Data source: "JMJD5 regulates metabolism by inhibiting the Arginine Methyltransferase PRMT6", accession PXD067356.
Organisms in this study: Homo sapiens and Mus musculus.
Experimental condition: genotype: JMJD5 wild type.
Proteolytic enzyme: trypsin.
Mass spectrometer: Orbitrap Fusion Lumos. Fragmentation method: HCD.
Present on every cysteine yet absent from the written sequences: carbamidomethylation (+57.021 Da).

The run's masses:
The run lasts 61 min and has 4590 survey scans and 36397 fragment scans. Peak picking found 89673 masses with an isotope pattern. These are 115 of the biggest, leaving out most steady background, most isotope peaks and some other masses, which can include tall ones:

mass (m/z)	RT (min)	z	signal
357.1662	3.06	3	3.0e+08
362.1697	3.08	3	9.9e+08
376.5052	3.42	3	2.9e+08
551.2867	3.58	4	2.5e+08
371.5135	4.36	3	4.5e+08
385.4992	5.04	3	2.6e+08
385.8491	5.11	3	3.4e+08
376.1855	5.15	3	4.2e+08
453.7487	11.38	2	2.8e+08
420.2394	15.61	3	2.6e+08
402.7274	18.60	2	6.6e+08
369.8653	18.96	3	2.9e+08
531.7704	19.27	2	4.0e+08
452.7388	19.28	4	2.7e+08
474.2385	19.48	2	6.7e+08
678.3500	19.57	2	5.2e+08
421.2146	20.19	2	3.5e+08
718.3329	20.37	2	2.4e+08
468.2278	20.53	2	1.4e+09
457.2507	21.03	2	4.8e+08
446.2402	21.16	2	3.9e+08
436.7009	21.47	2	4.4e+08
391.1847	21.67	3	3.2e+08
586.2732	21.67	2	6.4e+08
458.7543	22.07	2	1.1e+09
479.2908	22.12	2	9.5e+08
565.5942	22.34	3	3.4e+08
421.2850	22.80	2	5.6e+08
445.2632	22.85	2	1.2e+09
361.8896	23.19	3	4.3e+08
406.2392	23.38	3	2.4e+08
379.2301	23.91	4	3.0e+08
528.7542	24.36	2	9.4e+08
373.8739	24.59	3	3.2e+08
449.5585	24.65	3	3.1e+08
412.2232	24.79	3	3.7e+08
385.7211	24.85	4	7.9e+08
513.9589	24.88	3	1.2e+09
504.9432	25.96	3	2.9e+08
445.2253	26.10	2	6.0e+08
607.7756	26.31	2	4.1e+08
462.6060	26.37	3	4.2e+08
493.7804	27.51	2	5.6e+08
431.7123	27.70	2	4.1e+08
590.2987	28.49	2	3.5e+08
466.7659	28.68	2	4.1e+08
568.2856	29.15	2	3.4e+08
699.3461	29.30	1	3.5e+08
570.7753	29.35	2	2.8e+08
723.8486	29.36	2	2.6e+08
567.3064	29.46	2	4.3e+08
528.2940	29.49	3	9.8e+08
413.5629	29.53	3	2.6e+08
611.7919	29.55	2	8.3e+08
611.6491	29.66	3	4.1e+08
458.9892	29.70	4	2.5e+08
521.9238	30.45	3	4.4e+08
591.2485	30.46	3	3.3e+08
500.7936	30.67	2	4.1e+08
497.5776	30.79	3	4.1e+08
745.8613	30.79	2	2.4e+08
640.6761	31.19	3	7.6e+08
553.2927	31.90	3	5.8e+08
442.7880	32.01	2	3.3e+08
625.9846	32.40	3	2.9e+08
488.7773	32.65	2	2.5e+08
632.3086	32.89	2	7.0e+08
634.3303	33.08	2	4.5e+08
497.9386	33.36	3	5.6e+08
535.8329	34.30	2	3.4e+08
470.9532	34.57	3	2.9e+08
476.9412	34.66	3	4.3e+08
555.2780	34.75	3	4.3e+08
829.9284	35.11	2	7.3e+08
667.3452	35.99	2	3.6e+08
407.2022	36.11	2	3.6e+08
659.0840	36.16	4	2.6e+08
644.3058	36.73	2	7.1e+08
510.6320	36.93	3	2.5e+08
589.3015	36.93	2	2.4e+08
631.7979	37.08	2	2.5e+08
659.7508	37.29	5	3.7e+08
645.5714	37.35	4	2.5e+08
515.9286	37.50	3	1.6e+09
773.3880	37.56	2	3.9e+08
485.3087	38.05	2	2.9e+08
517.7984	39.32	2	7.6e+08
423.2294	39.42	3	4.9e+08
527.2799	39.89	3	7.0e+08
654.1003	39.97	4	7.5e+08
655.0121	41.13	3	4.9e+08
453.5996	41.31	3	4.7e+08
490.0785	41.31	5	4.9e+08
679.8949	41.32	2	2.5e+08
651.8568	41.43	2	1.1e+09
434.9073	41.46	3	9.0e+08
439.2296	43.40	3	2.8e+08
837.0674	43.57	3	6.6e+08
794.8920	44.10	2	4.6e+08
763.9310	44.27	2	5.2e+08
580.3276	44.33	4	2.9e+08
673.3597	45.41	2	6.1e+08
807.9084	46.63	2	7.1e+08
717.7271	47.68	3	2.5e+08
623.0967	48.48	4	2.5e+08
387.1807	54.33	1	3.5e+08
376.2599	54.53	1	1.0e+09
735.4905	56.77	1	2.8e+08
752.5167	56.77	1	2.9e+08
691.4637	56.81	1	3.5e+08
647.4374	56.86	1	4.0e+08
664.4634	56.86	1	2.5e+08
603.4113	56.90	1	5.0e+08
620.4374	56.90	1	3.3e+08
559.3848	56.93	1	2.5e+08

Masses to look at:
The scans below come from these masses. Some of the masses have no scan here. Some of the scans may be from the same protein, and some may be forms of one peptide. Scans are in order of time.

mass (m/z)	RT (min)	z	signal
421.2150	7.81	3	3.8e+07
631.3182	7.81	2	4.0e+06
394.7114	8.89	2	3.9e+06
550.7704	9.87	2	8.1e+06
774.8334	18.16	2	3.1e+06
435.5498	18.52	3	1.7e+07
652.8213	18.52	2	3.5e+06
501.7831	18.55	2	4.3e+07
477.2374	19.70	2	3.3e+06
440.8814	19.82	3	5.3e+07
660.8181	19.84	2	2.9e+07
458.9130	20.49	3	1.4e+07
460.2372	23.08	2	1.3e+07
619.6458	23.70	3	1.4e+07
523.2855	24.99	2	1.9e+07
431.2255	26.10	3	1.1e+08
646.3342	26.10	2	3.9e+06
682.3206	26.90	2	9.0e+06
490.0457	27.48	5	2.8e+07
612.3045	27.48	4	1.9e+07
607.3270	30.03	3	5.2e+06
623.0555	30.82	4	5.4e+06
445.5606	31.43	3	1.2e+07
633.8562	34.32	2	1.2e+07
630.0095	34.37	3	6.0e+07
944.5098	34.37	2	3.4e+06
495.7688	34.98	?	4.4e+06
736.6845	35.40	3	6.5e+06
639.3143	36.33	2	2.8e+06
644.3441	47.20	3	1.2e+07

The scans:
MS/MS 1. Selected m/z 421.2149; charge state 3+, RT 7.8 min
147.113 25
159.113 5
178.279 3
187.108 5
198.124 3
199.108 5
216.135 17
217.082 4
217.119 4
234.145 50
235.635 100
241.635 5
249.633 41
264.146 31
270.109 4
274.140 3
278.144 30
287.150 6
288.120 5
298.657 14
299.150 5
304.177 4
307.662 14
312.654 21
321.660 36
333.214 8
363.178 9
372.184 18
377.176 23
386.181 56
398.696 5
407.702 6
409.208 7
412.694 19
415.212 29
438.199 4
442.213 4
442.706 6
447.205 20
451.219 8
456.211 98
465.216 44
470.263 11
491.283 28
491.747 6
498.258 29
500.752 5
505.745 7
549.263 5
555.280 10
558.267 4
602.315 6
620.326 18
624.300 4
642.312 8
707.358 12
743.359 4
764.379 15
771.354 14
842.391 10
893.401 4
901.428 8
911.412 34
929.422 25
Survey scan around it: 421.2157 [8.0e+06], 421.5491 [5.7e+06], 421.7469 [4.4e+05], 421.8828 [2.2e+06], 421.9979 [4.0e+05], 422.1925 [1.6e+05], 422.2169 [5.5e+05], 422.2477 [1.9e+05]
Peak assignments: 147.11 -> y1 +K; 234.15 -> y2 +S; 333.21 -> y3 +V; 491.28 -> y5 +AS; 620.33 -> y6 +E; 707.36 -> y7 +S; 764.38 -> y8 +G; 451.22 -> y9^2 +H; 304.18 -> b2 +FR; 498.26 -> b4 +GH; 249.63 -> b4^2; 555.28 -> b5 +G; 278.14 -> b5^2; 642.31 -> b6 +S; 321.66 -> b6^2; 771.35 -> b7 +E; 386.18 -> b7^2; 842.39 -> b8 +A; 929.42 -> b9 +S; 465.22 -> b9^2; 558.27 -> b11^2 +VS; 216.14 -> y2-H2O; 217.12 -> y2-NH3; 602.32 -> y6-H2O; 442.21 -> y9-H2O^2; 442.71 -> y9-NH3^2; 287.15 -> b2-NH3; 624.30 -> b6-H2O; 312.65 -> b6-H2O^2; 377.18 -> b7-H2O^2; 412.69 -> b8-H2O^2; 911.41 -> b9-H2O; 456.21 -> b9-H2O^2; 505.75 -> b10-H2O^2; 549.26 -> b11-H2O^2; 470.26 -> a4; 743.36 -> a7; 901.43 -> a9; 415.21 -> precursor-H2O^3; 159.11 -> int SV-CO; 187.11 -> int SV; 217.08 -> int SE; 270.11 -> int SEA-H2O; 274.14 -> int SVS; 288.12 -> int SEA
Suggested sequence: FRGHGSEASVSK - firm, 99%
Protein: Leucine zipper protein 1 (LUZP1, Q86V48)

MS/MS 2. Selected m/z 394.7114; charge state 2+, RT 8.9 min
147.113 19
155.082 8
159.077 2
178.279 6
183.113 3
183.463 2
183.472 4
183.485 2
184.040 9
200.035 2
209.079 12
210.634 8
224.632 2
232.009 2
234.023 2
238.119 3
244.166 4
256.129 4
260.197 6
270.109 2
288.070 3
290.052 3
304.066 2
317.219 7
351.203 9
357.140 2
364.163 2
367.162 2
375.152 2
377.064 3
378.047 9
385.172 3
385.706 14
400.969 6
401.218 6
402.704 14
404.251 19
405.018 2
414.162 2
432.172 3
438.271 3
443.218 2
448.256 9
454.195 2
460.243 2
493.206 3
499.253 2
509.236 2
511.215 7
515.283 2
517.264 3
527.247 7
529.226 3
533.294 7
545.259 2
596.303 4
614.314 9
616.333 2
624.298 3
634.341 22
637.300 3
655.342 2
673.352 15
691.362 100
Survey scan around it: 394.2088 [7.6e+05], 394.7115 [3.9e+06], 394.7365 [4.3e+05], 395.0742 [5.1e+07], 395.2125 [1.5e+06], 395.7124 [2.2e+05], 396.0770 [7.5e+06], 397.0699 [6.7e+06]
Peak assignments: 147.11 -> y1 +K; 260.20 -> y2 +L; 317.22 -> y3 +G; 404.25 -> y4 +S; 533.29 -> y5 +E; 634.34 -> y6 +T; 691.36 -> y7 +G; 155.08 -> b2 +PG; 256.13 -> b3 +T; 385.17 -> b4 +E; 529.23 -> b6 +SG; 515.28 -> y5-H2O; 616.33 -> y6-H2O; 673.35 -> y7-H2O; 238.12 -> b3-H2O; 367.16 -> b4-H2O; 454.20 -> b5-H2O; 511.22 -> b6-H2O; 624.30 -> b7-H2O; 385.71 -> precursor-H2O^2; 159.08 -> int GT; 375.15 -> int GTES
Suggested sequence: PGTESGLK - firm, 99%
Protein: Leucine zipper protein 1 (LUZP1, Q86V48)

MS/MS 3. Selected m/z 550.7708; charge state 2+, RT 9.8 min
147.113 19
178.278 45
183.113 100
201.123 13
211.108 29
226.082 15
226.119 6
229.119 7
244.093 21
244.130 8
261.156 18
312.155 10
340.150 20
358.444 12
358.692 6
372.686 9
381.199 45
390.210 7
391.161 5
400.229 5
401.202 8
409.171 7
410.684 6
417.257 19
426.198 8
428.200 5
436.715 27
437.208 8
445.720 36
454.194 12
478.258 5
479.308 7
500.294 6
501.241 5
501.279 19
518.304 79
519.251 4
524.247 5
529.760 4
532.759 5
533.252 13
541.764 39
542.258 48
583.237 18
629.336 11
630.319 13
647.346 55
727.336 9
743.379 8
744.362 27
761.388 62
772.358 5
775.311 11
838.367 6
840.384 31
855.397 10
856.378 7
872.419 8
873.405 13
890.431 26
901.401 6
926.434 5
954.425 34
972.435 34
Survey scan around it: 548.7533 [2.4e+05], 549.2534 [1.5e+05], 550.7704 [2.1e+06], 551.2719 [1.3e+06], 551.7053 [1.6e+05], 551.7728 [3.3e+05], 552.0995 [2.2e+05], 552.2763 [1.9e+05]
Peak assignments: 147.11 -> y1 +K; 261.16 -> y2 +N; 417.26 -> y3 +R; 518.30 -> y4 +T; 647.35 -> y5 +E; 761.39 -> y6 +N; 381.20 -> y6^2; 890.43 -> y7 +E; 445.72 -> y7^2; 211.11 -> b2 +[Gln->pyro-Glu]-QV; 340.15 -> b3 +E; 454.19 -> b4 +N; 583.24 -> b5 +E; 840.38 -> b7 +TR; 954.43 -> b8 +N; 244.13 -> y2-NH3; 400.23 -> y3-NH3; 500.29 -> y4-H2O; 501.28 -> y4-NH3; 629.34 -> y5-H2O; 630.32 -> y5-NH3; 743.38 -> y6-H2O; 744.36 -> y6-NH3; 372.69 -> y6-NH3^2; 872.42 -> y7-H2O; 873.41 -> y7-NH3; 436.72 -> y7-H2O^2; 437.21 -> y7-NH3^2; 183.11 -> a2; 312.16 -> a3; 426.20 -> a4; 926.43 -> a8; 541.76 -> precursor-H2O^2; 542.26 -> precursor-NH3^2; 201.12 -> int VE-CO; 226.08 -> int EN-H2O; 229.12 -> int VE; 244.09 -> int EN; 501.24 -> int NETR
Suggested sequence: [Gln->pyro-Glu]-QVENETRNK - firm, 99%
Protein: Leucine zipper protein 1 (LUZP1, Q86V48)

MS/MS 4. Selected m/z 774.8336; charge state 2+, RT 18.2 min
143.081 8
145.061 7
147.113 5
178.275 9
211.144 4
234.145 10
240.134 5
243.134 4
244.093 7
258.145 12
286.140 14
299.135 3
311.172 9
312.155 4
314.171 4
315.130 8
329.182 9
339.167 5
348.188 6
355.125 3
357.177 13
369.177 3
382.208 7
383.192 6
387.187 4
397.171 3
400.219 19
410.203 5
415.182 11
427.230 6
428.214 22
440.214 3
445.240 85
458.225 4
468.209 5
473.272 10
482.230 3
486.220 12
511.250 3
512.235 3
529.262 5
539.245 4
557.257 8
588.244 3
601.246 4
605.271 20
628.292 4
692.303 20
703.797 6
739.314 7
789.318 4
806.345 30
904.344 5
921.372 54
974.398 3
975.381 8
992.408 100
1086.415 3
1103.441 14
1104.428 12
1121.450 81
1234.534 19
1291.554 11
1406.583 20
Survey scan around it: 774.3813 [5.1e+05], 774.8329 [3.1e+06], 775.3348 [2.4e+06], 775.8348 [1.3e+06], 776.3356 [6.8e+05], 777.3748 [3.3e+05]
Peak assignments: 147.11 -> y1 +K; 234.15 -> y2 +S; 348.19 -> y3 +N; 445.24 -> y4 +P; 605.27 -> y5 +C; 692.30 -> y6 +S; 806.35 -> y7 +N; 921.37 -> y8 +D; 992.41 -> y9 +A; 1121.45 -> y10 +E; 1234.53 -> y11 +L; 1291.55 -> y12 +G; 1406.58 -> y13 +N[Deamidated]; 703.80 -> y13^2; 739.31 -> y14^2 +A; 143.08 -> b2 +AA; 315.13 -> b4 +N[Deamidated]G; 428.21 -> b5 +L; 557.26 -> b6 +E; 628.29 -> b7 +A; 1104.43 -> b11; 427.23 -> y4-H2O; 588.24 -> y5-NH3; 789.32 -> y7-NH3; 904.34 -> y8-NH3; 974.40 -> y9-H2O; 975.38 -> y9-NH3; 1103.44 -> y10-H2O; 410.20 -> b5-H2O; 539.25 -> b6-H2O; 1086.42 -> b11-H2O; 400.22 -> a5; 529.26 -> a6; 243.13 -> int LE; 244.09 -> int AN[Deamidated]G; 286.14 -> int N[Deamidated]GL; 299.14 -> int PNS; 314.17 -> int LEA; 357.18 -> int AN[Deamidated]GL; 415.18 -> int N[Deamidated]GLE
Suggested sequence: AAN[Deamidated]GLEADNSCPNSK - firm, 99%
Protein: Leucine zipper protein 1 (LUZP1, Q86V48)

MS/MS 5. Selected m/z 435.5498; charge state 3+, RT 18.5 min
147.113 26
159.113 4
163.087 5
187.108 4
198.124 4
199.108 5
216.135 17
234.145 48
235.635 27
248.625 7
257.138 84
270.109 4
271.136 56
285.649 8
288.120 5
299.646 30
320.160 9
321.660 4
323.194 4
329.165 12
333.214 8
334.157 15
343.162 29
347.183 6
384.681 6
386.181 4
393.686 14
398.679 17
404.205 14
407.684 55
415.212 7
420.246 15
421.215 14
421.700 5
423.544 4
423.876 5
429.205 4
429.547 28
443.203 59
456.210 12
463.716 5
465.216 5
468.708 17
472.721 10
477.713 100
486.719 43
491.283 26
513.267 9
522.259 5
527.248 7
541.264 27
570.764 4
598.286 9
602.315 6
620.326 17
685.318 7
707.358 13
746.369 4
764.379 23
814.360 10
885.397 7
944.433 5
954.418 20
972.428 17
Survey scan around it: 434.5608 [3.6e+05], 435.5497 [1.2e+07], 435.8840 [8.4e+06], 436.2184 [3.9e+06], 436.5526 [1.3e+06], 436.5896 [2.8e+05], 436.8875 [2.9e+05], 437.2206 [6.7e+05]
Compared with scan 1, this peptide measures about 43.00 Da heavier. The peaks in common include that scan's y1, y2, y3, y5, y6, y7 and y8. Moved by the same mass, divided by the ion's charge: that scan's b2 to 347.18, b4 to 541.26, b4^2 to 271.14, b5 to 598.29, b5^2 to 299.65.
Peak assignments: 147.11 -> y1 +K; 234.15 -> y2 +S; 333.21 -> y3 +V; 420.25 -> y4 +S; 491.28 -> y5 +A; 620.33 -> y6 +E; 707.36 -> y7 +S; 764.38 -> y8 +G; 320.16 -> y10^3 +GH; 347.18 -> b2 +[Carbamyl]-FR; 404.21 -> b3 +G; 541.26 -> b4 +H; 271.14 -> b4^2; 598.29 -> b5 +G; 299.65 -> b5^2; 685.32 -> b6 +S; 343.16 -> b6^2; 814.36 -> b7 +E; 407.68 -> b7^2; 885.40 -> b8 +A; 443.20 -> b8^2; 972.43 -> b9 +S; 486.72 -> b9^2; 216.14 -> y2-H2O; 602.32 -> y6-H2O; 746.37 -> y8-H2O; 334.16 -> b6-H2O^2; 398.68 -> b7-H2O^2; 954.42 -> b9-H2O; 477.71 -> b9-H2O^2; 527.25 -> b10-H2O^2; 570.76 -> b11-H2O^2; 163.09 -> a1; 513.27 -> a4; 944.43 -> a9; 429.55 -> precursor-H2O^3; 159.11 -> int SV-CO; 187.11 -> int SV; 270.11 -> int SEA-H2O; 288.12 -> int SEA
Suggested sequence: [Carbamyl]-FRGHGSEASVSK - good, 85%
Protein: Leucine zipper protein 1 (LUZP1, Q86V48)

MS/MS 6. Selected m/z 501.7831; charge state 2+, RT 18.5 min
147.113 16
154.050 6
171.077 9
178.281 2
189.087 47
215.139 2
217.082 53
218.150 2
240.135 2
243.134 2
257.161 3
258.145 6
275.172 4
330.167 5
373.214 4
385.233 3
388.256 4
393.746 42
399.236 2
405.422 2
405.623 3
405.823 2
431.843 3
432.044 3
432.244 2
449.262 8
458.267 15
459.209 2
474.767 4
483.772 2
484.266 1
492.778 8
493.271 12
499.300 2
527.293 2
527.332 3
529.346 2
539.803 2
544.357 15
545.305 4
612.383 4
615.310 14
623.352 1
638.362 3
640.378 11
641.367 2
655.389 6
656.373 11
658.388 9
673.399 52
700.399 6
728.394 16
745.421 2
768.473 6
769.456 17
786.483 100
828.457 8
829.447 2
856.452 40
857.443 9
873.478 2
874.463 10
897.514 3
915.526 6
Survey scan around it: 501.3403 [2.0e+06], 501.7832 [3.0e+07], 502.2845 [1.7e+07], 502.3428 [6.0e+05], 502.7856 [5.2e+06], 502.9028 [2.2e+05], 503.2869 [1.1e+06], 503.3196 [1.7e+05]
Peak assignments: 147.11 -> y1 +K; 275.17 -> y2 +Q; 388.26 -> y3 +L; 544.36 -> y4 +R; 673.40 -> y5 +E; 786.48 -> y6 +I; 393.75 -> y6^2; 915.53 -> y7 +E; 458.27 -> y7^2; 217.08 -> b2 +SE; 330.17 -> b3 +I; 459.21 -> b4 +E; 615.31 -> b5 +R; 728.39 -> b6 +L; 856.45 -> b7 +Q; 257.16 -> y2-H2O; 258.15 -> y2-NH3; 527.33 -> y4-NH3; 655.39 -> y5-H2O; 656.37 -> y5-NH3; 768.47 -> y6-H2O; 769.46 -> y6-NH3; 385.23 -> y6-NH3^2; 897.51 -> y7-H2O; 449.26 -> y7-H2O^2; 189.09 -> a2; 700.40 -> a6; 828.46 -> a7; 492.78 -> precursor-H2O^2; 493.27 -> precursor-NH3^2; 215.14 -> int EI-CO; 243.13 -> int EI; 399.24 -> int IER; 527.29 -> int ERLQ
Suggested sequence: SEIERLQK - firm, 99%
Protein: Leucine zipper protein 1 (LUZP1, Q86V48)

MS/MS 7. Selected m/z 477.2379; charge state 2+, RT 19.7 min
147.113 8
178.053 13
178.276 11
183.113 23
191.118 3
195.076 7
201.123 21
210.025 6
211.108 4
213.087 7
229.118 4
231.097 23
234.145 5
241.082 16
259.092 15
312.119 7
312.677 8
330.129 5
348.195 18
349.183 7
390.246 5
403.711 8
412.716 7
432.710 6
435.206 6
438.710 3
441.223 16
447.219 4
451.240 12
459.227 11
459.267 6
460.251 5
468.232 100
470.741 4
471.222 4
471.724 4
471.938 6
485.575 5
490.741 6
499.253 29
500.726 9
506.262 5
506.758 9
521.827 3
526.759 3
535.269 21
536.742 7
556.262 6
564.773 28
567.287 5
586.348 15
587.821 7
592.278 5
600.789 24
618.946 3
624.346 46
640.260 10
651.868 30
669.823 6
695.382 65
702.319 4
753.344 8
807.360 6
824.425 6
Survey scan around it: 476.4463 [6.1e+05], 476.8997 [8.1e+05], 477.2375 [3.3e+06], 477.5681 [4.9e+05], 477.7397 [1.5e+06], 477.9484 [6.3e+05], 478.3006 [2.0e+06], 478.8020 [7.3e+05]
Peak assignments: 147.11 -> y1 +K; 234.15 -> y2 +S; 390.25 -> y3 +R; 624.35 -> y5 +FS; 312.68 -> y5^2; 695.38 -> y6 +A; 348.20 -> y6^2; 824.43 -> y7 +E; 412.72 -> y7^2; 259.09 -> b2 +EE; 330.13 -> b3 +A; 807.36 -> b7; 459.27 -> y4-H2O; 460.25 -> y4-NH3; 403.71 -> y7-H2O^2; 241.08 -> b2-H2O; 312.12 -> b3-H2O; 702.32 -> b6-H2O; 231.10 -> a2; 468.23 -> precursor-H2O^2
Suggested sequence: EEAFSRSK - firm, 99%
Protein: Leucine zipper protein 1 (LUZP1, Q86V48) (or a close relative)

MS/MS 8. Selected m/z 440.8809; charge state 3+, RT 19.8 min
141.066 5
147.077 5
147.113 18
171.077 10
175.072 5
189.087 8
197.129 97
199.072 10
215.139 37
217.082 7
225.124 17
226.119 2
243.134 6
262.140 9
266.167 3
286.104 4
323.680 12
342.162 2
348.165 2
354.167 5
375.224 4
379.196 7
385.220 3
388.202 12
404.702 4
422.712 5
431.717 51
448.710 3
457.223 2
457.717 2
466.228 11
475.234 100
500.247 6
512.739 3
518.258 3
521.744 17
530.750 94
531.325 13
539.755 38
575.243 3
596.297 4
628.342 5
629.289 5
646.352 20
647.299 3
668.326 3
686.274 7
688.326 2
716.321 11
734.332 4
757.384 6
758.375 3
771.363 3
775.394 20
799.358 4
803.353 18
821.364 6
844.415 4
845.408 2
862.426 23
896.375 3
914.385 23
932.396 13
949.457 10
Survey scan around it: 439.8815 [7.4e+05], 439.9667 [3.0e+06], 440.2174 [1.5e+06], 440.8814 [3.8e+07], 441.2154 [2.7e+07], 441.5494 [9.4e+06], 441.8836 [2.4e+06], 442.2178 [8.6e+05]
Peak assignments: 147.11 -> y1 +K; 262.14 -> y2 +D; 375.22 -> y3 +L; 531.33 -> y4 +R; 266.17 -> y4^2; 646.35 -> y5 +D; 323.68 -> y5^2; 775.39 -> y6 +E; 388.20 -> y6^2; 862.43 -> y7 +S; 431.72 -> y7^2; 949.46 -> y8 +S; 475.23 -> y8^2; 539.76 -> y9^2 +E; 596.30 -> y10^2 +L; 243.13 -> b2 +EL; 628.34 -> y5-H2O; 757.38 -> y6-H2O; 758.38 -> y6-NH3; 379.20 -> y6-H2O^2; 844.42 -> y7-H2O; 845.41 -> y7-NH3; 422.71 -> y7-H2O^2; 466.23 -> y8-H2O^2; 530.75 -> y9-H2O^2; 225.12 -> b2-H2O; 354.17 -> b3-H2O; 521.74 -> b9-NH3^2; 215.14 -> a2; 147.08 -> int SS-CO; 175.07 -> int SS; 189.09 -> int ES-CO; 199.07 -> int ES-H2O; 217.08 -> int ES; 385.22 -> int DRL; 500.25 -> int DRLD
Suggested sequence: ELESSEDRLDK - firm, 99%
Protein: Leucine zipper protein 1 (LUZP1, Q86V48)

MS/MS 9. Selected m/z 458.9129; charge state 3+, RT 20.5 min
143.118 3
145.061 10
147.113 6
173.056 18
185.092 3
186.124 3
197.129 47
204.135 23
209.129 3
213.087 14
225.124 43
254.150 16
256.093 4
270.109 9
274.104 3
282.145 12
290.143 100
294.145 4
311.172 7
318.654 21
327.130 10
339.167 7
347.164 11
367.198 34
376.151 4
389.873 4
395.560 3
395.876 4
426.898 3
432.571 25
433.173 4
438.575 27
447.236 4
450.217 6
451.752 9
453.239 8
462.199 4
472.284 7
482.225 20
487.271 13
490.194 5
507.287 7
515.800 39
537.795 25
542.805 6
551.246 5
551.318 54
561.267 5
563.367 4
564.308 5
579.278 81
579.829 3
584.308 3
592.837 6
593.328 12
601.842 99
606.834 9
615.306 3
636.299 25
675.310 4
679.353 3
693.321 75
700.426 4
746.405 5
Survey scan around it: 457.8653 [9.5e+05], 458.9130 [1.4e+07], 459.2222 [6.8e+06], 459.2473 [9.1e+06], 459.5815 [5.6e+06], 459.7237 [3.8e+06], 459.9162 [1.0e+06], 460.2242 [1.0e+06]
Peak assignments: 147.11 -> y1 +K; 563.37 -> y4 +LRF; 700.43 -> y5 +H; 472.28 -> y7^2 +SR; 515.80 -> y8^2 +S; 551.32 -> y9^2 +A; 601.84 -> y10^2 +T; 173.06 -> b1 +[Carbamyl]-E; 274.10 -> b2 +T; 675.31 -> b6; 507.29 -> y8-NH3^2; 542.81 -> y9-NH3^2; 592.84 -> y10-H2O^2; 593.33 -> y10-NH3^2; 256.09 -> b2-H2O; 327.13 -> b3-H2O; 145.06 -> a1; 453.24 -> precursor-NH3^3
Suggested sequence: [Carbamyl]-ETASSRHLRFK - good, 85%
Protein: Leucine zipper protein 1 (LUZP1, Q86V48)

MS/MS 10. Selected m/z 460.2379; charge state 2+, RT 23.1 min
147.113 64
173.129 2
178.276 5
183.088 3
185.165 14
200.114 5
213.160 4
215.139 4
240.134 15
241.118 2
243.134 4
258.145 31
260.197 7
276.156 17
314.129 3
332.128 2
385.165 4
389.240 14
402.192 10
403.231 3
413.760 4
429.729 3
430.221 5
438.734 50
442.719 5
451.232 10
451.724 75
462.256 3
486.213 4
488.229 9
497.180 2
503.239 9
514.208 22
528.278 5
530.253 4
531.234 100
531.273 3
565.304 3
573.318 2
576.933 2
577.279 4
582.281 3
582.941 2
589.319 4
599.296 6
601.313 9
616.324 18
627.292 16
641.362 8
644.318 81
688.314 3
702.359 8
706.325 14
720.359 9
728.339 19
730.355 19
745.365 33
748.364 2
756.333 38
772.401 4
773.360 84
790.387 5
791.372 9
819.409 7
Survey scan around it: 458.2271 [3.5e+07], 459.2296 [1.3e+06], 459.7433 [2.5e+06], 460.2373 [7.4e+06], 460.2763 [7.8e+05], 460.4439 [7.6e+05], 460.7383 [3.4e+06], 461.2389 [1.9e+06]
Peak assignments: 147.11 -> y1 +K; 276.16 -> y2 +E; 389.24 -> y3 +L; 589.32 -> y5 +AE; 720.36 -> y6 +M; 200.11 -> b1 +[Carbamyl]-R; 402.19 -> b3 +MA; 531.23 -> b4 +E; 644.32 -> b5 +L; 773.36 -> b6 +E; 258.15 -> y2-H2O; 314.13 -> b2-NH3; 385.17 -> b3-NH3; 514.21 -> b4-NH3; 627.29 -> b5-NH3; 756.33 -> b6-NH3; 503.24 -> a4; 616.32 -> a5; 745.37 -> a6; 451.23 -> precursor-H2O^2; 451.72 -> precursor-NH3^2; 215.14 -> int EL-CO; 243.13 -> int EL; 332.13 -> int MAE
Suggested sequence: [Carbamyl]-RMAELEK - good, 90%
Protein: Leucine zipper protein 1 (LUZP1, Q86V48) (or a close relative)

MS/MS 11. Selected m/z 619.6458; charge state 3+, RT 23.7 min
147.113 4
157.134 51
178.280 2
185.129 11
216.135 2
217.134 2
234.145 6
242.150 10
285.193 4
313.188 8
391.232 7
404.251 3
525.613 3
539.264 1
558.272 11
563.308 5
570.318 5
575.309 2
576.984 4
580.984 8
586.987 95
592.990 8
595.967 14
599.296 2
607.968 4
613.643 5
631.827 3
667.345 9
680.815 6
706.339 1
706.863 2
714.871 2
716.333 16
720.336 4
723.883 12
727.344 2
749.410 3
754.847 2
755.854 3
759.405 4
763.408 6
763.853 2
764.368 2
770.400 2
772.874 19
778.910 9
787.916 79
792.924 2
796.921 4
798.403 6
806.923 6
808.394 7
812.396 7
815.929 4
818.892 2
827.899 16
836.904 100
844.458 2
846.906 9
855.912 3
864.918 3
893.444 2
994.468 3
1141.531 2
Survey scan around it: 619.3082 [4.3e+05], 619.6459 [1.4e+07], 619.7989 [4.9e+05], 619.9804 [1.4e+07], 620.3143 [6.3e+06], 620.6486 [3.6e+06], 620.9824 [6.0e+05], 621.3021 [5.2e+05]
Peak assignments: 147.11 -> y1 +K; 234.15 -> y2 +S; 404.25 -> y4 +GL; 680.82 -> y12^2; 716.33 -> y13^2 +A; 772.87 -> y14^2 +L; 808.39 -> y15^2 +A; 539.26 -> y15^3; 836.90 -> y16^2 +G; 558.27 -> y16^3; 893.44 -> y17^2 +I; 595.97 -> y17^3; 185.13 -> b2 +AI; 242.15 -> b3 +G; 313.19 -> b4 +A; 727.34 -> b14^2; 755.85 -> b15^2 +G; 812.40 -> b16^2 +L; 855.91 -> b17^2 +S; 216.14 -> y2-H2O; 631.83 -> y12-H3PO4^2; 667.35 -> y13-H3PO4^2; 723.88 -> y14-H3PO4^2; 764.37 -> y14-NH3^2; 759.41 -> y15-H3PO4^2; 787.92 -> y16-H3PO4^2; 827.90 -> y16-H2O^2; 844.46 -> y17-H3PO4^2; 570.32 -> b12-H3PO4^2; 706.86 -> b15-H3PO4^2; 763.41 -> b16-H3PO4^2; 806.92 -> b17-H3PO4^2; 846.91 -> b17-H2O^2; 157.13 -> a2; 285.19 -> a4; 586.99 -> precursor-H3PO4^3; 613.64 -> precursor-H2O^3
Suggested sequence: AIGALAS[Phospho]SRRSSSEGLSK - speculative, 30%; or AIGALASSRRSS[Phospho]SEGLSK - speculative, 30%; or AIGALASSRRS[Phospho]SSEGLSK - speculative, 20%; or AIGALASS[Phospho]RRSSSEGLSK - speculative, 15%
Protein: Leucine zipper protein 1 (LUZP1, Q86V48)

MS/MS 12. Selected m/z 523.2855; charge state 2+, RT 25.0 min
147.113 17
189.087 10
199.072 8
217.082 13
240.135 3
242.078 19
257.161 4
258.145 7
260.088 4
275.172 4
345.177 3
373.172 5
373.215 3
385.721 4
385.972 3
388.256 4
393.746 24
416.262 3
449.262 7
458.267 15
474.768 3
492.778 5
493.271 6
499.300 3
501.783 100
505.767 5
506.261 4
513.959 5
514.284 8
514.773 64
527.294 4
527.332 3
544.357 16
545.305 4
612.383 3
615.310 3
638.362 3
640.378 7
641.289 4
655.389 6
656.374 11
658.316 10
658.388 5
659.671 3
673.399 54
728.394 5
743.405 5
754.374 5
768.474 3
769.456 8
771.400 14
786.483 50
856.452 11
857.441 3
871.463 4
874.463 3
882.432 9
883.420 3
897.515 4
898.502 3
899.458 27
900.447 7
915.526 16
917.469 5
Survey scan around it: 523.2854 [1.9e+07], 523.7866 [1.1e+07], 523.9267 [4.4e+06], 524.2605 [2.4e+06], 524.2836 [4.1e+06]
Compared with scan 6, the neutral mass is about 43.00 Da heavier. Shared peaks include that scan's y2, y3, y4, y5, y6, y6^2, y7 and y7^2. Shifted by that mass: scan 6's b2 to 260.09, b3 to 373.17, b5 to 658.32, b6 to 771.40, b7 to 899.46.
Peak assignments: 147.11 -> y1 +K; 275.17 -> y2 +Q; 388.26 -> y3 +L; 544.36 -> y4 +R; 673.40 -> y5 +E; 786.48 -> y6 +I; 393.75 -> y6^2; 915.53 -> y7 +E; 458.27 -> y7^2; 260.09 -> b2 +[Carbamyl]-SE; 373.17 -> b3 +I; 658.32 -> b5 +ER; 771.40 -> b6 +L; 899.46 -> b7 +Q; 257.16 -> y2-H2O; 258.15 -> y2-NH3; 527.33 -> y4-NH3; 655.39 -> y5-H2O; 656.37 -> y5-NH3; 768.47 -> y6-H2O; 769.46 -> y6-NH3; 897.52 -> y7-H2O; 898.50 -> y7-NH3; 449.26 -> y7-H2O^2; 242.08 -> b2-H2O; 641.29 -> b5-NH3; 754.37 -> b6-NH3; 882.43 -> b7-NH3; 345.18 -> a3; 743.41 -> a6; 871.46 -> a7; 514.28 -> precursor-H2O^2; 514.77 -> precursor-NH3^2; 527.29 -> int ERLQ
Suggested sequence: [Carbamyl]-SEIERLQK - good, 90%
Protein: Leucine zipper protein 1 (LUZP1, Q86V48)

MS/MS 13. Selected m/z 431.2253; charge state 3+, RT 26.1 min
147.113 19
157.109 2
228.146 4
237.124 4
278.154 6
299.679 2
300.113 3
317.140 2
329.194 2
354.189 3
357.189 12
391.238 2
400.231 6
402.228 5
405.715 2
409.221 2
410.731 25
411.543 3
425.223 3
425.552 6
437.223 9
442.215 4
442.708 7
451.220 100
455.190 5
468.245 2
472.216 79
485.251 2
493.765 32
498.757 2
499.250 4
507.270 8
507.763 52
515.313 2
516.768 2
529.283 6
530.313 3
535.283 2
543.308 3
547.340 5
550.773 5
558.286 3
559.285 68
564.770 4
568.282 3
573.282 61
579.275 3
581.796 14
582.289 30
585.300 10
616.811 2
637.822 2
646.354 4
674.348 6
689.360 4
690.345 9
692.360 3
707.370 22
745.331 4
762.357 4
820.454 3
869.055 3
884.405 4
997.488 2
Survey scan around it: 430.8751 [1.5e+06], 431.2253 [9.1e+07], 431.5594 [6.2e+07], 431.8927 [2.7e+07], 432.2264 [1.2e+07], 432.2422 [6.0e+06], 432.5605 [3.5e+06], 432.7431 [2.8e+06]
Peak assignments: 147.11 -> y1 +K; 278.15 -> y2 +M; 391.24 -> y3 +L; 547.34 -> y4 +R; 707.37 -> y5 +C; 354.19 -> y5^2; 820.45 -> y6 +L; 410.73 -> y6^2; 468.25 -> y7^2 +D; 568.28 -> y9^2 +AE; 228.15 -> b2 +RA; 357.19 -> b3 +E; 472.22 -> b4 +D; 585.30 -> b5 +L; 745.33 -> b6 +C; 451.22 -> b7^2 +R; 507.76 -> b8^2 +L; 573.28 -> b9^2 +M; 530.31 -> y4-NH3; 690.35 -> y5-NH3; 559.29 -> y9-H2O^2; 455.19 -> b4-NH3; 884.41 -> b7-NH3; 442.22 -> b7-H2O^2; 442.71 -> b7-NH3^2; 997.49 -> b8-NH3; 498.76 -> b8-H2O^2; 499.25 -> b8-NH3^2; 564.77 -> b9-NH3^2; 329.19 -> a3; 425.22 -> precursor-H2O^3; 425.55 -> precursor-NH3^3; 317.14 -> int CR; 543.31 -> int LCRL
Suggested sequence: RAEDLCRLMK - firm, 99%
Protein: Leucine zipper protein 1 (LUZP1, Q86V48)

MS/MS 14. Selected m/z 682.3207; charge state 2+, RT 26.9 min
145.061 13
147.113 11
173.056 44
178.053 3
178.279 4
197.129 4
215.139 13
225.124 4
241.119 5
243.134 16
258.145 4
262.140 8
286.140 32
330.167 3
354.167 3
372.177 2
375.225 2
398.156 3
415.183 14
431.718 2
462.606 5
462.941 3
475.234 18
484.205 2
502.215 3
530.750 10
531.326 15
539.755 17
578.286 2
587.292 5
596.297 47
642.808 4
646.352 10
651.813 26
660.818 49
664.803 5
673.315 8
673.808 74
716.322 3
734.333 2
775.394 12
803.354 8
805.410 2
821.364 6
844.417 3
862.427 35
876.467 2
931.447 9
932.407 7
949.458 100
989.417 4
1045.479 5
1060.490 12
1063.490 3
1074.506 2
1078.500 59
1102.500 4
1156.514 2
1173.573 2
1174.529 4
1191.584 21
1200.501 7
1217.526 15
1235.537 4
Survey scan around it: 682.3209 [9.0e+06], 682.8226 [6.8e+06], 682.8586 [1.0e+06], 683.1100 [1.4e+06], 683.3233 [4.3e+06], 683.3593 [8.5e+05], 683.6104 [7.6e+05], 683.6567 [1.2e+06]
Relative to scan 8, the neutral mass is about 43.01 Da heavier. Shared peaks include that scan's y5, y6, y7, y7^2, y8, y8^2, y9^2 and y10^2. Moved by the same mass: scan 8's b2 to 286.14.
Peak assignments: 147.11 -> y1 +K; 262.14 -> y2 +D; 375.23 -> y3 +L; 531.33 -> y4 +R; 646.35 -> y5 +D; 775.39 -> y6 +E; 862.43 -> y7 +S; 431.72 -> y7^2; 949.46 -> y8 +S; 475.23 -> y8^2; 1078.50 -> y9 +E; 539.76 -> y9^2; 1191.58 -> y10 +L; 596.30 -> y10^2; 173.06 -> b1 +[Carbamyl]-E; 286.14 -> b2 +L; 415.18 -> b3 +E; 502.22 -> b4 +S; 989.42 -> b8; 1102.50 -> b9 +L; 1217.53 -> b10 +D; 844.42 -> y7-H2O; 931.45 -> y8-H2O; 1060.49 -> y9-H2O; 530.75 -> y9-H2O^2; 1173.57 -> y10-H2O; 587.29 -> y10-H2O^2; 484.21 -> b4-H2O; 1200.50 -> b10-NH3; 145.06 -> a1; 258.15 -> a2; 1074.51 -> a9; 673.32 -> precursor-H2O^2; 673.81 -> precursor-NH3^2; 215.14 -> int LE-CO; 225.12 -> int LE-H2O; 243.13 -> int LE; 330.17 -> int LES
Suggested sequence: [Carbamyl]-ELESSEDRLDK - good, 90%
Protein: Leucine zipper protein 1 (LUZP1, Q86V48)

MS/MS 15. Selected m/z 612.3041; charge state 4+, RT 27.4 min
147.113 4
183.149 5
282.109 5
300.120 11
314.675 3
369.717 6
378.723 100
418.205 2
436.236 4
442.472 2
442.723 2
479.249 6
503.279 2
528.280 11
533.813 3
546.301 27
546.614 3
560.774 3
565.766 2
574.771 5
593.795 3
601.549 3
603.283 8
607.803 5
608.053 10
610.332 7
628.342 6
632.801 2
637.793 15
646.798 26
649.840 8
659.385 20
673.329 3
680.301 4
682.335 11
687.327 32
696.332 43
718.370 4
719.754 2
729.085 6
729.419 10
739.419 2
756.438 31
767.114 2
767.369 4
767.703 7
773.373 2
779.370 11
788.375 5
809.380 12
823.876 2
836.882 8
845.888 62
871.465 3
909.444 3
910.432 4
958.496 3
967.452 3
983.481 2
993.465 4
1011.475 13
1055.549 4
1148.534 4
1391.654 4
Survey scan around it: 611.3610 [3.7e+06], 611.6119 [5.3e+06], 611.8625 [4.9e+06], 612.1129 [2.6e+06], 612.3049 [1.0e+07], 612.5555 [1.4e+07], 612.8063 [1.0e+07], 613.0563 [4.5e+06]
Peak assignments: 147.11 -> y1 +K; 546.30 -> y5; 659.39 -> y6 +L; 756.44 -> y7 +P; 378.72 -> y7^2; 871.47 -> y8 +D; 436.24 -> y8^2; 958.50 -> y9 +S; 1055.55 -> y10 +P; 528.28 -> y10^2; 649.84 -> y13^2 +GSV; 718.37 -> y14^2 +H; 479.25 -> y14^3; 546.61 -> y16^3 +TT; 809.38 -> b7; 910.43 -> b8 +T; 1011.48 -> b9 +T; 1148.53 -> b10 +H; 574.77 -> b10^2; 603.28 -> b11^2 +G; 646.80 -> b12^2 +S; 1391.65 -> b13 +V; 696.33 -> b13^2; 788.38 -> b15^2 +PS; 845.89 -> b16^2 +D; 767.37 -> b22^3; 369.72 -> y7-H2O^2; 993.47 -> b9-H2O; 565.77 -> b10-H2O^2; 637.79 -> b12-H2O^2; 687.33 -> b13-H2O^2; 779.37 -> b15-H2O^2; 836.88 -> b16-H2O^2; 983.48 -> a9; 607.80 -> precursor-H2O^4; 608.05 -> precursor-NH3^4; 282.11 -> int PSD-H2O; 300.12 -> int PSD; 610.33 -> int PLGRAD; 767.70 -> b22^3 isotope
Suggested sequence: TTRTFSDTTHGSVPSDPLGRADK - firm, 99%
Protein: Leucine zipper protein 1 (LUZP1, Q86V48)

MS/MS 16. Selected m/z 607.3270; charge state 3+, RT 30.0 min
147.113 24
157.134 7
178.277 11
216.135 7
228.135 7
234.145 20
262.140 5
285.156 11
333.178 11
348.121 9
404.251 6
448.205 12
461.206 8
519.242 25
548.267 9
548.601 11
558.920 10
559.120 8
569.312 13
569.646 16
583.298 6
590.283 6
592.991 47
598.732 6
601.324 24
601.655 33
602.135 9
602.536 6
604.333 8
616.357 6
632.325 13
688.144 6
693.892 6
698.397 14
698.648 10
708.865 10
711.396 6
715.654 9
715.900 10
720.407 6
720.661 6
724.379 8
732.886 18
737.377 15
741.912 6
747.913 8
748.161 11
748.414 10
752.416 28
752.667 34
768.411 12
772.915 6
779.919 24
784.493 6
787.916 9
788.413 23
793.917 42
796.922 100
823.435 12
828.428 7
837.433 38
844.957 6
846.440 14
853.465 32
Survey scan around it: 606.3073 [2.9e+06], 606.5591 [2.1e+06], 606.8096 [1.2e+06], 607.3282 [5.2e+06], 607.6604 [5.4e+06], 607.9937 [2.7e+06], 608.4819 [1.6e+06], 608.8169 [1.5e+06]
Peak assignments: 147.11 -> y1 +K; 234.15 -> y2 +S; 404.25 -> y4 +GL; 768.41 -> y15^2; 796.92 -> y16^2 +G; 853.47 -> y17^2 +I; 569.31 -> y17^3; 228.14 -> b2 +[Carbamyl]-AI; 285.16 -> b3 +G; 708.87 -> b14^2; 737.38 -> b15^2 +G; 793.92 -> b16^2 +L; 837.43 -> b17^2 +S; 216.14 -> y2-H2O; 632.33 -> y12-NH3^2; 724.38 -> y14-NH3^2; 787.92 -> y16-H2O^2; 788.41 -> y16-NH3^2; 844.96 -> y17-NH3^2; 828.43 -> b17-H2O^2; 601.32 -> precursor-H2O^3; 601.66 -> precursor-NH3^3; 569.65 -> y17^3 isotope
Suggested sequence: [Carbamyl]-AIGALASSRRSSSEGLSK - speculative, 35%
Protein: Leucine zipper protein 1 (LUZP1, Q86V48), if the peptide is right

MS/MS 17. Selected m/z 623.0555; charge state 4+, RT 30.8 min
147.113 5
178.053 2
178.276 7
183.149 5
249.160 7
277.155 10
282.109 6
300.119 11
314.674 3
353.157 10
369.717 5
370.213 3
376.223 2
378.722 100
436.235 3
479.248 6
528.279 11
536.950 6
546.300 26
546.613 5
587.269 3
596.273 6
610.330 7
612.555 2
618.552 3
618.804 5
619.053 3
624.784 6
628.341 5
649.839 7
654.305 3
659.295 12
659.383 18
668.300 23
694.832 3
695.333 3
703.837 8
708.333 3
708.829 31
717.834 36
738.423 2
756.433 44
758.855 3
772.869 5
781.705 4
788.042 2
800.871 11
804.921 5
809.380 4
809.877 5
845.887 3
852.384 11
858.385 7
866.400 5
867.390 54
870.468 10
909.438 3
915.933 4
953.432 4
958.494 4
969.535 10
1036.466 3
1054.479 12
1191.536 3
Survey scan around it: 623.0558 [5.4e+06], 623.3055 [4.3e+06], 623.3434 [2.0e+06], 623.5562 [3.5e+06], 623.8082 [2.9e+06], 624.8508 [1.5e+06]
Compared with scan 15, this peptide measures about 43.01 Da heavier. Recurring here: that scan's y7, y7^2, y8^2, y9, y10^2, y13^2, y14^3 and y16^3. Moved by the same mass, divided by the ion's charge: scan 15's b7 to 852.38, b8 to 953.43, b9 to 1054.48, b10 to 1191.54, b10^2 to 596.27.
Peak assignments: 147.11 -> y1 +K; 546.30 -> y5; 659.38 -> y6 +L; 756.43 -> y7 +P; 378.72 -> y7^2; 436.24 -> y8^2 +D; 958.49 -> y9 +S; 528.28 -> y10^2 +P; 649.84 -> y13^2 +GSV; 479.25 -> y14^3 +H; 546.61 -> y16^3 +TT; 852.38 -> b7; 953.43 -> b8 +T; 1054.48 -> b9 +T; 1191.54 -> b10 +H; 596.27 -> b10^2; 624.78 -> b11^2 +G; 668.30 -> b12^2 +S; 717.83 -> b13^2 +V; 809.88 -> b15^2 +PS; 867.39 -> b16^2 +D; 781.71 -> b22^3; 738.42 -> y7-H2O; 369.72 -> y7-H2O^2; 1036.47 -> b9-H2O; 587.27 -> b10-H2O^2; 659.30 -> b12-H2O^2; 708.83 -> b13-H2O^2; 800.87 -> b15-H2O^2; 858.39 -> b16-H2O^2; 618.55 -> precursor-H2O^4; 618.80 -> precursor-NH3^4; 282.11 -> int PSD-H2O; 300.12 -> int PSD; 610.33 -> int PLGRAD; 619.05 -> precursor-NH3^4 isotope
Suggested sequence: [Carbamyl]-TTRTFSDTTHGSVPSDPLGRADK - fair, 65%
Protein: Leucine zipper protein 1 (LUZP1, Q86V48), if the peptide is right

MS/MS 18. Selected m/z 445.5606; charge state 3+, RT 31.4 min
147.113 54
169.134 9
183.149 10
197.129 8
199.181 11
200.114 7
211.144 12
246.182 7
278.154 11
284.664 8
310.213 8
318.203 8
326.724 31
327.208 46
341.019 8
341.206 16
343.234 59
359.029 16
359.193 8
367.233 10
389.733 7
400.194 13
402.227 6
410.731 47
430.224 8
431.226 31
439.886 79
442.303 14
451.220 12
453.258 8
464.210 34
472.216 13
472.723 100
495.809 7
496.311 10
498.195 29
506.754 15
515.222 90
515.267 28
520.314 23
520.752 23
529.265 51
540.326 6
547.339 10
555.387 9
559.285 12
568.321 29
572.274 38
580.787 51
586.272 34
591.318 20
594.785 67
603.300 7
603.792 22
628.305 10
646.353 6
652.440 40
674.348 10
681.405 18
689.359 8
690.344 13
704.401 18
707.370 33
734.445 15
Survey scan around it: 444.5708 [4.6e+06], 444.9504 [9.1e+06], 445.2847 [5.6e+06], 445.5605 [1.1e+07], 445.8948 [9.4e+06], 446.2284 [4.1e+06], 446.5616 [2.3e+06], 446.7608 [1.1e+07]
Compared with scan 13, the neutral mass is about 43.01 Da heavier. The peaks in common include that scan's y1, y2, y4, y5 and y6^2. Moved by the same mass, divided by the ion's charge: scan 13's b3 to 400.19, b4 to 515.22, b5 to 628.31, b7^2 to 472.72, b8^2 to 529.27.
Peak assignments: 147.11 -> y1 +K; 278.15 -> y2 +M; 547.34 -> y4 +RL; 707.37 -> y5 +C; 410.73 -> y6^2 +L; 200.11 -> b1 +[Carbamyl]-R; 400.19 -> b3 +AE; 515.22 -> b4 +D; 628.31 -> b5 +L; 472.72 -> b7^2 +CR; 529.27 -> b8^2 +L; 594.79 -> b9^2 +M; 690.34 -> y5-NH3; 498.20 -> b4-NH3; 464.21 -> b7-NH3^2; 520.75 -> b8-NH3^2; 586.27 -> b9-NH3^2; 439.89 -> precursor-NH3^3; 430.22 -> int LCR
Suggested sequence: [Carbamyl]-RAEDLCRLMK - good, 85%
Protein: Leucine zipper protein 1 (LUZP1, Q86V48)

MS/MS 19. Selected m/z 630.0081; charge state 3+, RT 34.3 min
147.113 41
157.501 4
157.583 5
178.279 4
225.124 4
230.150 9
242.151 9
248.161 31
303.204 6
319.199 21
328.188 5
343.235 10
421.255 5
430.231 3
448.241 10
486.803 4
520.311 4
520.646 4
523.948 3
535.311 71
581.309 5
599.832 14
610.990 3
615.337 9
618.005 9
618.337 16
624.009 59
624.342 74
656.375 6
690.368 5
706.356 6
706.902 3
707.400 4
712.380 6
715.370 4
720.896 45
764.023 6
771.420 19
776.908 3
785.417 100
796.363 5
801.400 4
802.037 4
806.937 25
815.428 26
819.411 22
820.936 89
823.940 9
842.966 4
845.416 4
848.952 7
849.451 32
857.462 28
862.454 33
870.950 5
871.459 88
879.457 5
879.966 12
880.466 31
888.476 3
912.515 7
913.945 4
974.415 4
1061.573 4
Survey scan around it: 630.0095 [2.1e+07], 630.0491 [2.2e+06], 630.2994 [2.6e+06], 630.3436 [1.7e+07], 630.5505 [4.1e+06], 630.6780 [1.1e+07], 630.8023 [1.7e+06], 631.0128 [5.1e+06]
Peak assignments: 147.11 -> y1 +K; 248.16 -> y2 +T; 319.20 -> y3 +A; 448.24 -> y4 +E; 690.37 -> y6 +LE; 819.41 -> y7 +E; 823.94 -> y14^2; 242.15 -> b2 +LQ; 421.26 -> b7^2; 535.31 -> b9^2 +LD; 599.83 -> b10^2 +E; 656.38 -> b11^2 +L; 720.90 -> b12^2 +E; 785.42 -> b13^2 +E; 820.94 -> b14^2 +A; 871.46 -> b15^2 +T; 230.15 -> y2-H2O; 430.23 -> y4-H2O; 801.40 -> y7-H2O; 715.37 -> y12-NH3^2; 771.42 -> y13-H2O^2; 815.43 -> y14-NH3^2; 879.46 -> y15-NH3^2; 225.12 -> b2-NH3; 712.38 -> b12-NH3^2; 776.91 -> b13-NH3^2; 862.45 -> b15-H2O^2; 624.01 -> precursor-H2O^3; 624.34 -> precursor-H2O^3 isotope
Suggested sequence: LQSLSRRLDELEEATK - firm, 99%
Protein: Leucine zipper protein 1 (LUZP1, Q86V48)

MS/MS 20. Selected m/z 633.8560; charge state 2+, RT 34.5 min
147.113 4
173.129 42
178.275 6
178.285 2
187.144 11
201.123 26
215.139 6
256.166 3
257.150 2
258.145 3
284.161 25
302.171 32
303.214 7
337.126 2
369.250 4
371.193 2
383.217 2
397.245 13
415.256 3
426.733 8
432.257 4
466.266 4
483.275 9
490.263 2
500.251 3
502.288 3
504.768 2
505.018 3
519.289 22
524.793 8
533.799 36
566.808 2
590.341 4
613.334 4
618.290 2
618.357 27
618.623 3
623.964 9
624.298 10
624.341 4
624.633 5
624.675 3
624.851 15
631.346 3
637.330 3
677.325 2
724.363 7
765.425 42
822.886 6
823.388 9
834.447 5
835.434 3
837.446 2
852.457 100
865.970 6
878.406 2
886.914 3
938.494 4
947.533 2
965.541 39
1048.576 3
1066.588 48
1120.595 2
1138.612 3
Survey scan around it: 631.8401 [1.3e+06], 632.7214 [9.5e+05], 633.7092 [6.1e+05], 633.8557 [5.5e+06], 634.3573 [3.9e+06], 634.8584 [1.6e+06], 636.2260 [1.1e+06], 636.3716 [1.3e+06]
Peak assignments: 147.11 -> y1 +K; 303.21 -> y2 +R; 432.26 -> y3 +E; 519.29 -> y4 +S; 618.36 -> y5 +V; 765.43 -> y6 +F; 383.22 -> y6^2; 852.46 -> y7 +S; 426.73 -> y7^2; 965.54 -> y8 +L; 483.28 -> y8^2; 1066.59 -> y9 +T; 533.80 -> y9^2; 590.34 -> y10^2 +L; 201.12 -> b2 +SL; 302.17 -> b3 +T; 415.26 -> b4 +L; 502.29 -> b5 +S; 1120.60 -> b10; 834.45 -> y7-H2O; 835.43 -> y7-NH3; 947.53 -> y8-H2O; 1048.58 -> y9-H2O; 524.79 -> y9-H2O^2; 284.16 -> b3-H2O; 397.25 -> b4-H2O; 631.35 -> b6-H2O; 173.13 -> a2; 624.85 -> precursor-H2O^2; 187.14 -> int LT-CO; 215.14 -> int LT
Suggested sequence: SLTLSFVSERK - firm, 99%
Protein: Leucine zipper protein 1 (LUZP1, Q86V48)

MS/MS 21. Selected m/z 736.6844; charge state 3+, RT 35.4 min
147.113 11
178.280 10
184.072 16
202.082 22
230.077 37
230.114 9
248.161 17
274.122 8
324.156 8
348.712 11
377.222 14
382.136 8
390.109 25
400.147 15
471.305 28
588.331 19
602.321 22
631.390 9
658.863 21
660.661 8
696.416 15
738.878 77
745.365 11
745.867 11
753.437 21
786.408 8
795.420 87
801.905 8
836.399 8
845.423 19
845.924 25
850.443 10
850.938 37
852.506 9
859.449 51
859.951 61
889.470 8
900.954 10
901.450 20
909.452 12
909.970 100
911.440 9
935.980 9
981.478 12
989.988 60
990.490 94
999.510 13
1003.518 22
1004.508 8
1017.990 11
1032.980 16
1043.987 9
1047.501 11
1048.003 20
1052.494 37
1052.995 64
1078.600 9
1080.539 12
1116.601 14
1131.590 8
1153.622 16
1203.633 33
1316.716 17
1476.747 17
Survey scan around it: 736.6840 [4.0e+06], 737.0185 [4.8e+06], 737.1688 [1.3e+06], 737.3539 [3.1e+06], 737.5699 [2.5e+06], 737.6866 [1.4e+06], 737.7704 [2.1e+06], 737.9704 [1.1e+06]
Peak assignments: 147.11 -> y1 +K; 248.16 -> y2 +T; 631.39 -> y5 +RNL; 889.47 -> y7 +EE; 1003.52 -> y8 +N; 1116.60 -> y9 +L; 1203.63 -> y10 +S; 602.32 -> y10^2; 1316.72 -> y11 +L; 658.86 -> y11^2; 1476.75 -> y12 +C; 738.88 -> y12^2; 795.42 -> y13^2 +L; 859.45 -> y14^2 +Q; 909.97 -> y15^2 +T; 989.99 -> y16^2 +C; 1047.50 -> y17^2 +D; 230.08 -> b2 +ND; 390.11 -> b3 +C; 786.41 -> y13-H2O^2; 850.44 -> y14-H2O^2; 850.94 -> y14-NH3^2; 981.48 -> y16-NH3^2; 202.08 -> a2; 230.11 -> int TQ; 274.12 -> int LC; 859.95 -> y14^2 isotope; 990.49 -> y16^2 isotope; 1048.00 -> y17^2 isotope
Suggested sequence: NDCTQLCLSLNEERNLTK - firm, 99%
Protein: Leucine zipper protein 1 (LUZP1, Q86V48)

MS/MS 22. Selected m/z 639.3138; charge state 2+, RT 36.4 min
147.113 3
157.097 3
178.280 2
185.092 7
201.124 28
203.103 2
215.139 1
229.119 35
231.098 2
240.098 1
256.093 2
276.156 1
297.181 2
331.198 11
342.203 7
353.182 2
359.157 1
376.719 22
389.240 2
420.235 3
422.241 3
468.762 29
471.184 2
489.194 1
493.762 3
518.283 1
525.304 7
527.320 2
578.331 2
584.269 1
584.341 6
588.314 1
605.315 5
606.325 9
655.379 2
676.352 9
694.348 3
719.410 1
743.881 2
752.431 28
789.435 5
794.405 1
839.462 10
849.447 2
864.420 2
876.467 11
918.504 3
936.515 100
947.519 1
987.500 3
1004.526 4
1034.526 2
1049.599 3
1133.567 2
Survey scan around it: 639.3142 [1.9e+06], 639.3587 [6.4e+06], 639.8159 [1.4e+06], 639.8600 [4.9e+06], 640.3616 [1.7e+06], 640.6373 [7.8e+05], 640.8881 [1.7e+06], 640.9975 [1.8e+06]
Peak assignments: 147.11 -> y1 +K; 276.16 -> y2 +E; 389.24 -> y3 +L; 518.28 -> y4 +E; 605.32 -> y5 +S; 676.35 -> y6 +A; 789.44 -> y7 +L; 876.47 -> y8 +S; 1004.53 -> y9 +Q; 1133.57 -> y10 +E; 489.19 -> b4; 987.50 -> y9-NH3; 493.76 -> y9-H2O^2; 256.09 -> b2-H2O; 471.18 -> b4-H2O; 584.27 -> b5-H2O
Suggested sequence: [Carbamyl]-TEQSLASELEK - tentative, 40%
Protein: Leucine zipper protein 1 (LUZP1, Q86V48), if the peptide is right

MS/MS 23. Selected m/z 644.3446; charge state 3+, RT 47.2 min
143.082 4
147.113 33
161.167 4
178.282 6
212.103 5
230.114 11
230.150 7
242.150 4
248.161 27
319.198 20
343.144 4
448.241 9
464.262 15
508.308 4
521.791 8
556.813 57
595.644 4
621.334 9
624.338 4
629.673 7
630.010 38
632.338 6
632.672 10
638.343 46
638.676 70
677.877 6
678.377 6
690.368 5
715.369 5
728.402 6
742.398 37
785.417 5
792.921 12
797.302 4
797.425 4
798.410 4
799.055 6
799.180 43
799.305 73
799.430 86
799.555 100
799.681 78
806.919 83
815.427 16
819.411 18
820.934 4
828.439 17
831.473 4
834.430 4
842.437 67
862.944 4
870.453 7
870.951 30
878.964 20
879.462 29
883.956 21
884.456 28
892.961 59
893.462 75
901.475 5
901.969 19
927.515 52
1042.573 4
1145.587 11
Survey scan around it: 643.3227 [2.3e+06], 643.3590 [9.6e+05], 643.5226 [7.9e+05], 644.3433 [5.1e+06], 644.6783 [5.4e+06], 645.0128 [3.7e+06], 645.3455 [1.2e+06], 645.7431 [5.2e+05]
Compared with scan 19, the neutral mass is about 43.01 Da heavier. The peaks in common include that scan's y1, y2, y3, y4, y6 and y7. Shifted by that mass, divided by the ion's charge: scan 19's b9^2 to 556.81, b10^2 to 621.33, b11^2 to 677.88, b12^2 to 742.40, b13^2 to 806.92.
Peak assignments: 147.11 -> y1 +K; 248.16 -> y2 +T; 319.20 -> y3 +A; 448.24 -> y4 +E; 690.37 -> y6 +LE; 819.41 -> y7 +E; 728.40 -> b6; 556.81 -> b9^2 +RLD; 621.33 -> b10^2 +E; 677.88 -> b11^2 +L; 742.40 -> b12^2 +E; 806.92 -> b13^2 +E; 842.44 -> b14^2 +A; 892.96 -> b15^2 +T; 230.15 -> y2-H2O; 715.37 -> y12-NH3^2; 815.43 -> y14-NH3^2; 878.96 -> y15-H2O^2; 879.46 -> y15-NH3^2; 798.41 -> b13-NH3^2; 883.96 -> b15-H2O^2; 884.46 -> b15-NH3^2; 638.34 -> precursor-H2O^3; 638.68 -> precursor-NH3^3; 678.38 -> b11^2 isotope; 893.46 -> b15^2 isotope
Suggested sequence: [Carbamyl]-LQSLSRRLDELEEATK - fair, 65%
Protein: Leucine zipper protein 1 (LUZP1, Q86V48), if the peptide is right

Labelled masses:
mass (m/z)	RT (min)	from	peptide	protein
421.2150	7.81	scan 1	FRGHGSEASVSK	LUZP1
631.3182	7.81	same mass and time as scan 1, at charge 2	FRGHGSEASVSK	LUZP1
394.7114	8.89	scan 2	PGTESGLK	LUZP1
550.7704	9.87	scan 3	[Gln->pyro-Glu]-QVENETRNK	LUZP1
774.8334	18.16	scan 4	AAN[Deamidated]GLEADNSCPNSK	LUZP1
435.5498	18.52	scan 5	[Carbamyl]-FRGHGSEASVSK	LUZP1
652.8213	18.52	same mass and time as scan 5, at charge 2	[Carbamyl]-FRGHGSEASVSK	LUZP1
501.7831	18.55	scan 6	SEIERLQK	LUZP1
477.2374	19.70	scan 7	EEAFSRSK	LUZP1 (or a close relative)
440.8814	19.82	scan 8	ELESSEDRLDK	LUZP1
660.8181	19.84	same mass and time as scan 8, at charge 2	ELESSEDRLDK	LUZP1
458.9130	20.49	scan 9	[Carbamyl]-ETASSRHLRFK	LUZP1
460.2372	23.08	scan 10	[Carbamyl]-RMAELEK	LUZP1 (or a close relative)
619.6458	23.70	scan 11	AIGALAS[Phospho]SRRSSSEGLSK (site uncertain)	LUZP1
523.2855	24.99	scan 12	[Carbamyl]-SEIERLQK	LUZP1
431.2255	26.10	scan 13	RAEDLCRLMK	LUZP1
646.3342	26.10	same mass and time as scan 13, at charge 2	RAEDLCRLMK	LUZP1
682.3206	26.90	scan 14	[Carbamyl]-ELESSEDRLDK	LUZP1
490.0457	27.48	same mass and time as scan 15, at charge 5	TTRTFSDTTHGSVPSDPLGRADK	LUZP1
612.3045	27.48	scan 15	TTRTFSDTTHGSVPSDPLGRADK	LUZP1
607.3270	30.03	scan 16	[Carbamyl]-AIGALASSRRSSSEGLSK (only a guess)	LUZP1, if the peptide is right
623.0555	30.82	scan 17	[Carbamyl]-TTRTFSDTTHGSVPSDPLGRADK (uncertain)	LUZP1, if the peptide is right
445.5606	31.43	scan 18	[Carbamyl]-RAEDLCRLMK	LUZP1
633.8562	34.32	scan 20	SLTLSFVSERK	LUZP1
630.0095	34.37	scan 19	LQSLSRRLDELEEATK	LUZP1
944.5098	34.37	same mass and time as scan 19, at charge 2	LQSLSRRLDELEEATK	LUZP1
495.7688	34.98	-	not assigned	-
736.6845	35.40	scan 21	NDCTQLCLSLNEERNLTK	LUZP1
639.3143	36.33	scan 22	[Carbamyl]-TEQSLASELEK (only a guess)	LUZP1, if the peptide is right
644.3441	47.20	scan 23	[Carbamyl]-LQSLSRRLDELEEATK (uncertain)	LUZP1, if the peptide is right

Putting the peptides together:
- Scans 1, 2, 3, 4, 5, 6, 7, 8, 9, 10, 11, 12, 13, 14, 15, 18, 19, 20 and 21: 15 peptides of Leucine zipper protein 1 (LUZP1, Q86V48). These scans cover residues 9-35, 84-93, 108-122, 124-149, 164-174, 188-198, 266-274, 376-387, 494-501, 507-529, 563-580 and 584-598 of its 1076 residues. 2 of the peptides could also come from a close relative. Scans 16, 17, 22 and 23 may belong here too.